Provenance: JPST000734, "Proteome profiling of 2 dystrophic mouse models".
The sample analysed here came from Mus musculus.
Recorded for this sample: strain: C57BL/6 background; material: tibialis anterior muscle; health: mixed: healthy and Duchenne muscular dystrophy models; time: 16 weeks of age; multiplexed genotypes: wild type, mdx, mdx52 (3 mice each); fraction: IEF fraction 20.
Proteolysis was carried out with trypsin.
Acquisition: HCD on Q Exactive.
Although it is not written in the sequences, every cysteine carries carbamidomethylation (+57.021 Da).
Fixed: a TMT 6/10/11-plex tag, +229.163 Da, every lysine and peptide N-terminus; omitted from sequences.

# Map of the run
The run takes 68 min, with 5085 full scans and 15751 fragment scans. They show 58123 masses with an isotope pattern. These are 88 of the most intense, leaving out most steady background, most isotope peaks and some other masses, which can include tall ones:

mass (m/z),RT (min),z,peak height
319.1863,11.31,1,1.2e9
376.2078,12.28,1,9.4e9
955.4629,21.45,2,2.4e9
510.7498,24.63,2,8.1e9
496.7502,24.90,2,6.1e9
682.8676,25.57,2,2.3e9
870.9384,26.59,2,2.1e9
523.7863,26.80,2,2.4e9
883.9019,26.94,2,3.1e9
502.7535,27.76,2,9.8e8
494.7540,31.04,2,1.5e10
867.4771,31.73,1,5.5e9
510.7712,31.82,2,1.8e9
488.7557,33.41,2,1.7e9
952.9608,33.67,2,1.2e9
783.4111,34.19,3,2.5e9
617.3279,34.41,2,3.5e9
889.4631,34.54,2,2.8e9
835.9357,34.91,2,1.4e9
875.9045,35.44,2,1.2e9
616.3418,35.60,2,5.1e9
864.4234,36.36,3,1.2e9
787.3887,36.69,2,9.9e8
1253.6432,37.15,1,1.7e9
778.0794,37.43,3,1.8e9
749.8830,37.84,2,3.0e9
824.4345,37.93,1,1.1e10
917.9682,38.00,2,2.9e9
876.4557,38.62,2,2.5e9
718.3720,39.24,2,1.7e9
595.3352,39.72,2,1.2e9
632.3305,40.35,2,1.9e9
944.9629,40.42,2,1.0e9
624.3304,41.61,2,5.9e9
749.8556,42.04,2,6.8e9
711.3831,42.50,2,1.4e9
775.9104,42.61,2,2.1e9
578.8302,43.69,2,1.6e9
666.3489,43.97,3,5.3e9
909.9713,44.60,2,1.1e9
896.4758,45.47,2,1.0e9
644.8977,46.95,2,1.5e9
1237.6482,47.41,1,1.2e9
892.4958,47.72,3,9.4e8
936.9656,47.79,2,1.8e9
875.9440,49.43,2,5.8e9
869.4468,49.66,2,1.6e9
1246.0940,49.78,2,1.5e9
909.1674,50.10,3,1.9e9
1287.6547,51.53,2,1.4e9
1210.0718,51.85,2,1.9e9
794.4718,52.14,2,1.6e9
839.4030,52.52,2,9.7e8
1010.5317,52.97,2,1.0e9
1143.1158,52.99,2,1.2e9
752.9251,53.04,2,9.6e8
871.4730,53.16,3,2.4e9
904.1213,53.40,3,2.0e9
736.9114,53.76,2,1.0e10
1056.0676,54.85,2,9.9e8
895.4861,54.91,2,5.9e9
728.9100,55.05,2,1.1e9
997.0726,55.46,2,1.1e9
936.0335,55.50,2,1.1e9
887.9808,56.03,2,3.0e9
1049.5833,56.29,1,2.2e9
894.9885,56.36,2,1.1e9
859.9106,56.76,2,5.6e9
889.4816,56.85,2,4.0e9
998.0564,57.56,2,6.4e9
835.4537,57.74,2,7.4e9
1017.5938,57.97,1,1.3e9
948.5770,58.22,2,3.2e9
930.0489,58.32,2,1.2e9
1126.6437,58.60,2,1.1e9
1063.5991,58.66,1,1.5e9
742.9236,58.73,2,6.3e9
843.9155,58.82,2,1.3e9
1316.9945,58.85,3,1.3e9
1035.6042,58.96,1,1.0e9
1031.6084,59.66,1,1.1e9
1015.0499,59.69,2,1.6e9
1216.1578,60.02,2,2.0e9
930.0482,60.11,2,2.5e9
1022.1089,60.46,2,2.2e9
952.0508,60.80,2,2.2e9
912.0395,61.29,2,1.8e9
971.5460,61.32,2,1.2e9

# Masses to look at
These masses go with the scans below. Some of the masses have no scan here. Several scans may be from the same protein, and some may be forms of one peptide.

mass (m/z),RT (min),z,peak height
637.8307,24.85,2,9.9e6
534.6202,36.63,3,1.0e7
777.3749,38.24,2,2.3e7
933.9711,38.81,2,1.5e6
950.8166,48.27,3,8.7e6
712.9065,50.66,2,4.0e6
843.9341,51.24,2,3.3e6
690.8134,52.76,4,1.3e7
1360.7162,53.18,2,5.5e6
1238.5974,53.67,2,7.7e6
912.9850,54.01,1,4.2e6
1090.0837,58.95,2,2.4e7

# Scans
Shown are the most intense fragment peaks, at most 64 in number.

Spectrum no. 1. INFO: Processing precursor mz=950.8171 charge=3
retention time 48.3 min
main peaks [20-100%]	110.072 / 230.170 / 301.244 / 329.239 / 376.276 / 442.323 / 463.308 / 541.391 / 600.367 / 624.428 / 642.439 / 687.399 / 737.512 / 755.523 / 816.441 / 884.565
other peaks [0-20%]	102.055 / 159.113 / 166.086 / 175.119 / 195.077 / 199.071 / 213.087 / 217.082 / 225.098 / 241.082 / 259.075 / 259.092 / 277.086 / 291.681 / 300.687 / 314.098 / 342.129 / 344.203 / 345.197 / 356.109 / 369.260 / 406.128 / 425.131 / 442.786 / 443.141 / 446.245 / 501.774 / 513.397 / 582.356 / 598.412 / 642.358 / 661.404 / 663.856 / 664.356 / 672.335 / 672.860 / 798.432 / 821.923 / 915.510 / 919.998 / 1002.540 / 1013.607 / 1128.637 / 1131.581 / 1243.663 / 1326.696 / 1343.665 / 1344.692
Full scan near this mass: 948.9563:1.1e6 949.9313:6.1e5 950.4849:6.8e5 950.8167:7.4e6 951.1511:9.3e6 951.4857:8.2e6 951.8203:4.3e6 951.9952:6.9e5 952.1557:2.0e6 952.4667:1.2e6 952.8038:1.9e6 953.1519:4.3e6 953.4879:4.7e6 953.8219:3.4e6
Peak identities: 376.276 (y1 +K), 463.308 (y2 +S), 600.367 (y3 +H), 300.687 (y3++), 687.399 (y4 +S), 344.203 (y4++), 816.441 (y5 +E), 915.510 (y6 +V), 1002.540 (y7 +S), 501.774 (y7++), 1131.581 (y8 +E), 329.239 (b1 +V), 442.323 (b2 +L), 541.391 (b3 +V), 642.439 (b4 +T), 755.523 (b5 +I), 884.565 (b6 +E), 1013.607 (b7 +E), 1128.637 (b8 +D), 1243.663 (b9 +D), 582.356 (y3-H2O), 291.681 (y3-H2O++), 798.432 (y5-H2O), 1343.665 (y10-CH4SO), 624.428 (b4-H2O), 737.512 (b5-H2O), 1326.696 (b10-H2O), 301.244 (a1), 513.397 (a3), 199.071 (int(DT-H2O)), 217.082 (int(DT)), 225.098 (int(SH)), 241.082 (int(EE-H2O)), 259.075 (int(M[+15.9949]E-H2O)), 259.092 (int(EE)), 277.086 (int(M[+15.9949]E)), 406.128 (int(M[+15.9949]EE)), 102.055 (imm(E)), 110.072 (imm(H)), 230.170 (whole tag)
Suggested sequence: VLVTIEEDDTVM[+15.9949]EESVESHSK
Confidence in the match: confident, 99%

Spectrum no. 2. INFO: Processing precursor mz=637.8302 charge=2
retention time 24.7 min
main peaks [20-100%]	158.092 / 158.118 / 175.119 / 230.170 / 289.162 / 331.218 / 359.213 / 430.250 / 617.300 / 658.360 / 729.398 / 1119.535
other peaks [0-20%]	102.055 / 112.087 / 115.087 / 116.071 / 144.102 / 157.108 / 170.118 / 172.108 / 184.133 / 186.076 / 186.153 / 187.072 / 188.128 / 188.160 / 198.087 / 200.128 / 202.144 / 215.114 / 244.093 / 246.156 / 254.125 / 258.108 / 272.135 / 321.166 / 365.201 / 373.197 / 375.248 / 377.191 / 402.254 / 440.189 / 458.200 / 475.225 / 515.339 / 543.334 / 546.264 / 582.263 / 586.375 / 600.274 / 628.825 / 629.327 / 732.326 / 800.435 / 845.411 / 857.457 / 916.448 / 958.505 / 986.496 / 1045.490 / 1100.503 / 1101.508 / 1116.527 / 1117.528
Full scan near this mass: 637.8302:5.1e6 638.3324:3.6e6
Peak identities: 175.119 (y1 +R), 289.162 (y3 +GG), 475.225 (y5 +GE), 546.264 (y6 +A), 617.300 (y7 +A), 732.326 (y8 +D), 845.411 (y9 +I), 916.448 (y10 +A), 359.213 (b1 +E), 430.250 (b2 +A), 543.334 (b3 +I), 658.360 (b4 +D), 729.398 (b5 +A), 800.435 (b6 +A), 857.457 (b7 +G), 986.496 (b8 +E), 157.108 (y1-H2O), 158.092 (y1-NH3), 215.114 (y2-NH3), 272.135 (y3-NH3), 458.200 (y5-NH3), 600.274 (y7-NH3), 331.218 (a1), 402.254 (a2), 515.339 (a3), 958.505 (a8), 628.825 (precursor-H2O++), 187.072 (int(DA)), 244.093 (int(GEG)), 258.108 (int(DAA)), 102.055 (imm(E)), 112.087 (imm(R-NH3)), 230.170 (whole tag), 629.327 (precursor-H2O++ 13C)
Suggested sequence: EAIDAAGEGGR
Confidence in the match: confident, 99%

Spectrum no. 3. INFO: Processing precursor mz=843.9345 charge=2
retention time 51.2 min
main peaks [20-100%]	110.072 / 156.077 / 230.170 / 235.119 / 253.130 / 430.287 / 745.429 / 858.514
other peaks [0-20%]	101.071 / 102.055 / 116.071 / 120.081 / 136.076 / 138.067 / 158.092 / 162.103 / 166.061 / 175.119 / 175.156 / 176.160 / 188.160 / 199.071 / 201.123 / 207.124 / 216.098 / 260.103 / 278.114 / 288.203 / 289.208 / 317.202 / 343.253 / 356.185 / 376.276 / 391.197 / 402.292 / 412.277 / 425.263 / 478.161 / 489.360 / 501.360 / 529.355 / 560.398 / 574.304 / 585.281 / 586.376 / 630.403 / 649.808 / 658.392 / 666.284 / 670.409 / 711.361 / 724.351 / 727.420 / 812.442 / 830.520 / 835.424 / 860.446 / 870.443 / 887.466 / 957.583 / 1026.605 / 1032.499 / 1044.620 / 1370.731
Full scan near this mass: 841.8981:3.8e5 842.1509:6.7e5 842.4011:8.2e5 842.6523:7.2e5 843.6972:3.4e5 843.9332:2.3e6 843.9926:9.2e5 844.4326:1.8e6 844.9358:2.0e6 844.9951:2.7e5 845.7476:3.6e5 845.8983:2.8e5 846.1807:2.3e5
Peak identities: 156.077 (y1 +H), 253.130 (y2 +P), 317.202 (b1 +S), 430.287 (b2 +I), 529.355 (b3 +V), 630.403 (b4 +T), 745.429 (b5 +D), 858.514 (b6 +L), 957.583 (b7 +V), 1044.620 (b8 +S), 138.067 (y1-H2O), 235.119 (y2-H2O), 666.284 (y6-CH4SO), 412.277 (b2-H2O), 727.420 (b5-H2O), 1026.605 (b8-H2O), 1370.731 (b11-CH4SO), 289.208 (a1), 402.292 (a2), 501.360 (a3), 830.520 (a6), 835.424 (precursor-NH3++), 201.123 (int(VT)), 216.098 (int(SQ)), 478.161 (int(SQM[+15.9949]D)), 101.071 (imm(Q)), 110.072 (imm(H)), 230.170 (whole tag)
Suggested sequence: SIVTDLVSQM[+15.9949]DPH
Confidence in the match: confident, 99%

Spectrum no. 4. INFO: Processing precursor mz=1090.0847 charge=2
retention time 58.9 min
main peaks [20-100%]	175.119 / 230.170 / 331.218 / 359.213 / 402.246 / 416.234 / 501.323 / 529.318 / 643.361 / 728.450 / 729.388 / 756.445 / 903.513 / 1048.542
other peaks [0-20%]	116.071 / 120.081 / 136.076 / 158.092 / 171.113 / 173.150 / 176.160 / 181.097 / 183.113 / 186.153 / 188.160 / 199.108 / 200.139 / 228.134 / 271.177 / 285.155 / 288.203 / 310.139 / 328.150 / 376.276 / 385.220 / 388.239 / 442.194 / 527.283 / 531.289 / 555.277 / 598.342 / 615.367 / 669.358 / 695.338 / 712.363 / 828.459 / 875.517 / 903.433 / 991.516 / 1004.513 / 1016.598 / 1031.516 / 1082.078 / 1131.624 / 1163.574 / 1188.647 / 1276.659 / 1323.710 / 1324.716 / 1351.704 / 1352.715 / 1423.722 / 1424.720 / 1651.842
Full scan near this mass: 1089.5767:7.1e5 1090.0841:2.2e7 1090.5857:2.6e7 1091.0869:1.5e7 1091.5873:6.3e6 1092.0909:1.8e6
Peak identities: 175.119 (y1 +R), 288.203 (y2 +L), 402.246 (y3 +N), 531.289 (y4 +E), 729.388 (y6 +PT), 828.459 (y7 +V), 991.516 (y8 +Y), 1048.542 (y9 +G), 1163.574 (y10 +D), 1276.659 (y11 +L), 1423.722 (y12 +F), 712.363 (y12++), 359.213 (b1 +E), 416.234 (b2 +G), 529.318 (b3 +I), 643.361 (b4 +N), 756.445 (b5 +I), 903.513 (b6 +F), 1016.598 (b7 +L), 1131.624 (b8 +D), 1188.647 (b9 +G), 1351.704 (b10 +Y), 158.092 (y1-NH3), 271.177 (y2-NH3), 385.220 (y3-NH3), 1031.516 (y9-NH3), 331.218 (a1), 388.239 (a2), 501.323 (a3), 615.367 (a4), 728.450 (a5), 875.517 (a6), 1323.710 (a10), 171.113 (int(GI)), 181.097 (int(PT-H2O)), 199.108 (int(PT)), 200.139 (int(IN-CO)), 228.134 (int(IN)), 285.155 (int(GIN)), 310.139 (int(PTE-H2O)), 328.150 (int(PTE)), 442.194 (int(PTEN)), 555.277 (int(PTENL)), 120.081 (imm(F)), 136.076 (imm(Y)), 230.170 (whole tag), 1352.715 (b10 13C), 1424.720 (y12 13C)
Suggested sequence: EGINIFLDGYVPTENLR
Confidence in the match: confident, 99%

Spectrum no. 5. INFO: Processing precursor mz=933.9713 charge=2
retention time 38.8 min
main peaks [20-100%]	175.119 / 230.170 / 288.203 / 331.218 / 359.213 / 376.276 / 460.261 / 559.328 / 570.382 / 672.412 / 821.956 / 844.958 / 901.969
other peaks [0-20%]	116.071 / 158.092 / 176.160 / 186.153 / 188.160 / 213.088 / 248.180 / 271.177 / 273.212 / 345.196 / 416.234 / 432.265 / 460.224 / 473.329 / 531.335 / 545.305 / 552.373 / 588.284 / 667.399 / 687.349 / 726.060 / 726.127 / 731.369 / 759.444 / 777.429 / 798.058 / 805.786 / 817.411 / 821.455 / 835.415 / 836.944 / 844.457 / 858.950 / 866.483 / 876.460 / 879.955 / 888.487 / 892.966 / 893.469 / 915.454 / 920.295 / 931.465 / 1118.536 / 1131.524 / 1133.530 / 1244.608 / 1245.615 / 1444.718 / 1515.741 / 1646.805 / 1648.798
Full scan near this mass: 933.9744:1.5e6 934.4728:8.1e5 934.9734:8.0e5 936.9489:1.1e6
Peak identities: 175.119 (y1 +R), 288.203 (y2 +L), 545.305 (y4 +QE), 359.213 (b1 +E), 460.261 (b2 +T), 559.328 (b3 +V), 672.412 (b4 +L), 759.444 (b5 +S), 888.487 (b6 +E), 158.092 (y1-NH3), 271.177 (y2-NH3), 915.454 (y8-CH4SO), 1131.524 (y10-CH4SO), 1244.608 (y11-CH4SO), 1444.718 (y13-CH4SO), 1515.741 (b12-CH4SO), 331.218 (a1), 432.265 (a2), 531.335 (a3), 901.969 (precursor-CH4SO++), 230.170 (whole tag)
Suggested sequence: ETVLSEGTM[+15.9949]EQELR
Confidence in the match: confident, 99%

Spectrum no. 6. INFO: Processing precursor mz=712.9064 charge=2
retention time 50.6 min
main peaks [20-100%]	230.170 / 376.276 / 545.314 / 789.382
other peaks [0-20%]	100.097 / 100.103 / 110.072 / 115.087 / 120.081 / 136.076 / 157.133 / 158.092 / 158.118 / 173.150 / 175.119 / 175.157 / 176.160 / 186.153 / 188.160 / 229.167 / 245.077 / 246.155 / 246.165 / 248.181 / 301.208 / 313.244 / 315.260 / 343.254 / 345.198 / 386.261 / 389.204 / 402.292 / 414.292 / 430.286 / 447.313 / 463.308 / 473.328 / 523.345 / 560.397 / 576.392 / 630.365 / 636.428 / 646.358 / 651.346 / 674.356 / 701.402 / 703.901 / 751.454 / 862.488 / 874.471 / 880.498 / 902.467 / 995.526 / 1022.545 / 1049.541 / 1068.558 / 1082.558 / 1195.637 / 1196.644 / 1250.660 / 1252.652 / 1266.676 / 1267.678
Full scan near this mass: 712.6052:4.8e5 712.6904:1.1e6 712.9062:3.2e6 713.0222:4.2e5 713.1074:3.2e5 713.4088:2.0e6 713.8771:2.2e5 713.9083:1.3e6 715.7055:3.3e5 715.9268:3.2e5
Peak identities: 376.276 (y1 +K), 523.345 (y2 +F), 636.428 (y3 +L), 751.454 (y4 +D), 880.498 (y5 +E), 995.526 (y6 +D), 1082.558 (y7 +S), 343.254 (b1 +L), 430.286 (b2 +S), 545.314 (b3 +D), 674.356 (b4 +E), 789.382 (b5 +D), 902.467 (b6 +L), 1049.541 (b7 +F), 862.488 (y5-H2O), 315.260 (a1), 402.292 (a2), 646.358 (a4), 874.471 (a6), 703.901 (precursor-H2O++), 245.077 (int(DE)), 120.081 (imm(F)), 230.170 (whole tag)
Suggested sequence: LSDEDLFK
Confidence in the match: confident, 99%

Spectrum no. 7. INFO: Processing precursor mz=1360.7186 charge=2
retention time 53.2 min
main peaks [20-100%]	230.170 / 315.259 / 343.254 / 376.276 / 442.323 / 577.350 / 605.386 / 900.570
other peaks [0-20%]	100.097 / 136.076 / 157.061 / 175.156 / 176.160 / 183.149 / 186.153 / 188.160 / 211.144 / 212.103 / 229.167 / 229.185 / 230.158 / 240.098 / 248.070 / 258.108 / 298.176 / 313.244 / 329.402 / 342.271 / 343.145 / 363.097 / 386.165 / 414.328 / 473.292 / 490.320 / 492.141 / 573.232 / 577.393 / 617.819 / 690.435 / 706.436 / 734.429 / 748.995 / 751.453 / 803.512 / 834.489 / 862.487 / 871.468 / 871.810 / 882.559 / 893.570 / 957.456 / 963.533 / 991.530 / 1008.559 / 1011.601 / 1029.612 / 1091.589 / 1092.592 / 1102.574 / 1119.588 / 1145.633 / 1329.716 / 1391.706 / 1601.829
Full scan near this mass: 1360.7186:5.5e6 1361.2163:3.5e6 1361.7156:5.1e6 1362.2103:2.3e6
Peak identities: 376.276 (y1 +K), 490.320 (y2 +N), 577.350 (y3 +S), 690.435 (y4 +L), 803.512 (y5 +I), 900.570 (y6 +P), 1029.612 (y7 +E), 1391.706 (y10 +SCD), 1601.829 (y12 +PL), 343.254 (b1 +L), 442.323 (b2 +V), 605.386 (b3 +Y), 734.429 (b4 +E), 862.487 (b5 +Q), 991.530 (b6 +E), 1119.588 (b7 +Q), 1329.716 (b9 +PL), 473.292 (y2-NH3), 882.559 (y6-H2O), 1011.601 (y7-H2O), 315.259 (a1), 414.328 (a2), 577.393 (a3), 706.436 (a4), 834.489 (a5), 963.533 (a6), 1091.589 (a7), 183.149 (int(PL-CO)), 211.144 (int(PL)), 240.098 (int(EQ-H2O)), 248.070 (int(SC)), 258.108 (int(EQ)), 298.176 (int(PLS)), 363.097 (int(SCD)), 386.165 (int(QEQ)), 492.141 (int(SCDE)), 573.232 (int(PLSCD)), 136.076 (imm(Y)), 230.170 (whole tag), 1092.592 (a7 13C)
Suggested sequence: LVYEQEQPLSCDEPILSNK
Confidence in the match: confident, 99%

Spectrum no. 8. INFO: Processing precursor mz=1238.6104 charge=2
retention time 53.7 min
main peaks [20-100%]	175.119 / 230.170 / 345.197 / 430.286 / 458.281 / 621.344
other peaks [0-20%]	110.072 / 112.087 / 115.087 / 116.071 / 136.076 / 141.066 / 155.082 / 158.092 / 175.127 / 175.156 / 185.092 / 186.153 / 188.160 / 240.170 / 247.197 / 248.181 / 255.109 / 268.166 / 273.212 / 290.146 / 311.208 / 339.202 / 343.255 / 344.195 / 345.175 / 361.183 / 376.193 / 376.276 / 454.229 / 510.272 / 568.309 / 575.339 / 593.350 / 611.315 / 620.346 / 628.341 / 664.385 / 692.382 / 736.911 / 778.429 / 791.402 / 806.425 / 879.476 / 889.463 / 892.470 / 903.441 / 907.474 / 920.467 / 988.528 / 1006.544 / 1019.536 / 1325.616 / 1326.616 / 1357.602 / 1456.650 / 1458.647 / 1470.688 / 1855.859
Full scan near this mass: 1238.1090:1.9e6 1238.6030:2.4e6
Peak identities: 175.119 (y1 +R), 290.146 (y2 +D), 361.183 (y3 +A), 628.341 (y6 +PGI), 791.402 (y7 +Y), 1357.602 (y13), 1470.688 (y14 +L), 345.197 (b1 +D), 458.281 (b2 +L), 621.344 (b3 +Y), 692.382 (b4 +A), 806.425 (b5 +N), 907.474 (b6 +T), 1006.544 (b7 +V), 158.092 (y1-NH3), 611.315 (y6-NH3), 889.463 (b6-H2O), 988.528 (b7-H2O), 430.286 (a2), 593.350 (a3), 664.385 (a4), 778.429 (a5), 879.476 (a6), 155.082 (int(PG)), 268.166 (int(PGI)), 339.202 (int(PGIA)), 454.229 (int(PGIAD)), 112.087 (imm(R-NH3)), 136.076 (imm(Y)), 230.170 (whole tag)
Suggested sequence: DLYANTVLSGGTTM[+31.9898]YPGIADR
Confidence in the match: possible, 60%
Other possibilities: DLYANTVLSGGTTM[+31.9898]YPGLADR [unlikely, 20%]
The sequence fits with Ile and with Leu.

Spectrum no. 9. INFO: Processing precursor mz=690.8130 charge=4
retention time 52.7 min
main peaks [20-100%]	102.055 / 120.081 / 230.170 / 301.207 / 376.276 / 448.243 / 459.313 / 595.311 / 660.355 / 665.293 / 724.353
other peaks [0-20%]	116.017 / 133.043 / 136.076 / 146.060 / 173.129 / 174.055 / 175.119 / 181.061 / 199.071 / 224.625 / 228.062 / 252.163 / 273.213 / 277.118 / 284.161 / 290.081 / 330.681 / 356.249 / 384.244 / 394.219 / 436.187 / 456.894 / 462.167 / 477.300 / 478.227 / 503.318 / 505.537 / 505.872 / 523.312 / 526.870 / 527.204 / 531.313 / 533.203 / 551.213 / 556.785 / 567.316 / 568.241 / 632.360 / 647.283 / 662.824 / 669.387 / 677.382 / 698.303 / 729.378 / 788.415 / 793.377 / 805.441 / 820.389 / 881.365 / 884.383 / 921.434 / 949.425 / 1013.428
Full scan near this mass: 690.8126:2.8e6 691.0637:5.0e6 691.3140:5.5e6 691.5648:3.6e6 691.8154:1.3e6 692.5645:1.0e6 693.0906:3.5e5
Peak identities: no assignments
Suggested sequence: no reliable match

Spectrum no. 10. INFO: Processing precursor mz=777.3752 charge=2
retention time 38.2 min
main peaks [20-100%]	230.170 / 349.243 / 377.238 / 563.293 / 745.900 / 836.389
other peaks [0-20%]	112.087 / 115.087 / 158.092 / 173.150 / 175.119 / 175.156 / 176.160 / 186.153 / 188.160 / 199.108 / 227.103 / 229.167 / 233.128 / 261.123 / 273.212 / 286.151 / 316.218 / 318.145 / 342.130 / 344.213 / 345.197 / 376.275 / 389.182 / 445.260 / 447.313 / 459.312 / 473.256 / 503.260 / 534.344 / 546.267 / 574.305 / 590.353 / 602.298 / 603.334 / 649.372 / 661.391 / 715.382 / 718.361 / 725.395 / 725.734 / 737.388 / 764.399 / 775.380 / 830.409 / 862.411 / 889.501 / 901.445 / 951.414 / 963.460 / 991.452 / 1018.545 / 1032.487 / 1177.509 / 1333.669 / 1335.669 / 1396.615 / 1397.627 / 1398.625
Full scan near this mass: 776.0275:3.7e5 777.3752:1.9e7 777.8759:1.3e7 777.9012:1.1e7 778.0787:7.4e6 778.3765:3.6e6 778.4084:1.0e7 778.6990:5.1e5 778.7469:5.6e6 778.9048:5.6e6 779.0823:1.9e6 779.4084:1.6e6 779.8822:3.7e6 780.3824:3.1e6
Peak identities: 175.119 (y1 +R), 563.293 (y5), 836.389 (y8 +GSE), 951.414 (y9 +D), 1177.509 (y11 +PE), 377.238 (b1 +F), 603.334 (b3 +PE), 718.361 (b4 +D), 775.380 (b5 +G), 862.411 (b6 +S), 991.452 (b7 +E), 158.092 (y1-NH3), 286.151 (y3-NH3), 546.267 (y5-NH3), 349.243 (a1), 963.460 (a7), 318.145 (int(PYG)), 342.130 (int(PED)), 389.182 (int(PYGA)), 112.087 (imm(R-NH3)), 230.170 (whole tag)
Suggested sequence: FPEDGSEPYGAR
Confidence in the match: confident, 99%
Probable second peptide in the scan: NEELDAMM[+15.9949]K (2+, m/z 777.90): 376.275 (y1), 473.256 (b2), 602.298 (b3), 715.382 (b4), 830.409 (b5), 901.445 (b6), 1032.487 (b7)

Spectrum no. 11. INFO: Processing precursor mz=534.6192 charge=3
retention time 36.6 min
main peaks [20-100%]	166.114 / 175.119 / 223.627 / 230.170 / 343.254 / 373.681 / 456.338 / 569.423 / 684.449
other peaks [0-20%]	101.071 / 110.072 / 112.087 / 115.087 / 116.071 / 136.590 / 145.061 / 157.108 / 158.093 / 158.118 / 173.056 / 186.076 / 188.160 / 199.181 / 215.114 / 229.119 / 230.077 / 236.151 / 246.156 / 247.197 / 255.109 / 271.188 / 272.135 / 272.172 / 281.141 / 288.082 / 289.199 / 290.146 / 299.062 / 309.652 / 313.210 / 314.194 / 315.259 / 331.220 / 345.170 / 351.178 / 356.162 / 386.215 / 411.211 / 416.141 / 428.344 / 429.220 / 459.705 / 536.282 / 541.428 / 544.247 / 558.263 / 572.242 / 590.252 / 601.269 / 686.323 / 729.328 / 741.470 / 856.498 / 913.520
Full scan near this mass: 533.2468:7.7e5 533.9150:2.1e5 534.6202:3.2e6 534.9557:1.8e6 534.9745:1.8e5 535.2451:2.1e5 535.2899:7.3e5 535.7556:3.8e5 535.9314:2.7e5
Peak identities: 175.119 (y1 +R), 331.220 (y2 +R), 166.114 (y2++), 223.627 (y3++ +D), 281.141 (y4++ +D), 309.652 (y5++ +G), 345.170 (y6++ +A), 373.681 (y7++ +G), 459.705 (y9++ +GD), 343.254 (b1 +L), 456.338 (b2 +L), 569.423 (b3 +I), 684.449 (b4 +D), 741.470 (b5 +G), 856.498 (b6 +D), 913.520 (b7 +G), 157.108 (y1-H2O), 158.093 (y1-NH3), 313.210 (y2-H2O), 314.194 (y2-NH3), 429.220 (y3-NH3), 215.114 (y3-NH3++), 544.247 (y4-NH3), 272.135 (y4-H2O++), 601.269 (y5-NH3), 729.328 (y7-NH3), 315.259 (a1), 428.344 (a2), 541.428 (a3), 145.061 (int(DG-CO)), 173.056 (int(DG)), 229.119 (int(ID)), 230.077 (int(GDG)), 288.082 (int(DGD)), 112.087 (imm(R-NH3)), 230.170 (whole tag)
Suggested sequence: LLIDGDGAGDDRR
Confidence in the match: confident, 99%

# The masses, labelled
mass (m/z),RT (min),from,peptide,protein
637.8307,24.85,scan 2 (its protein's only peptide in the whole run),EAIDAAGEGGR,Eef1akmt1 (rests on one peptide)
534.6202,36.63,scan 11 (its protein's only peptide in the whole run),LLIDGDGAGDDRR,Thoc7 (rests on one peptide)
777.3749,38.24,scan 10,FPEDGSEPYGAR,Fbp2
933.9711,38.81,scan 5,ETVLSEGTM[+15.9949]EQELR,Dock6
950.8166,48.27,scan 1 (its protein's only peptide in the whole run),VLVTIEEDDTVM[+15.9949]EESVESHSK,Nans (rests on one peptide)
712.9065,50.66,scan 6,LSDEDLFK,Dock6 (or a close relative)
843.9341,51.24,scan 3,SIVTDLVSQM[+15.9949]DPH,Opa1
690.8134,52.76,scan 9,unassigned,-
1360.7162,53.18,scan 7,LVYEQEQPLSCDEPILSNK,Pebp1
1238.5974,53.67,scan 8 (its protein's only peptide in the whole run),DLYANTVLSGGTTM[+31.9898]YPGIADR (I or L uncertain),Actg1 (or a close relative) (rests on one peptide)
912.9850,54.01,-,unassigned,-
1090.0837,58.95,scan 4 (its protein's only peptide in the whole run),EGINIFLDGYVPTENLR,Abce1 (rests on one peptide)

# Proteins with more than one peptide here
- Scans 5 and 6: 2 peptides of Dedicator of cytokinesis protein 6 (Dock6, Q8VDR9). These scans cover residues 465-472 and 743-756 of its 2080 residues. 1 of the peptides could also come from a close relative.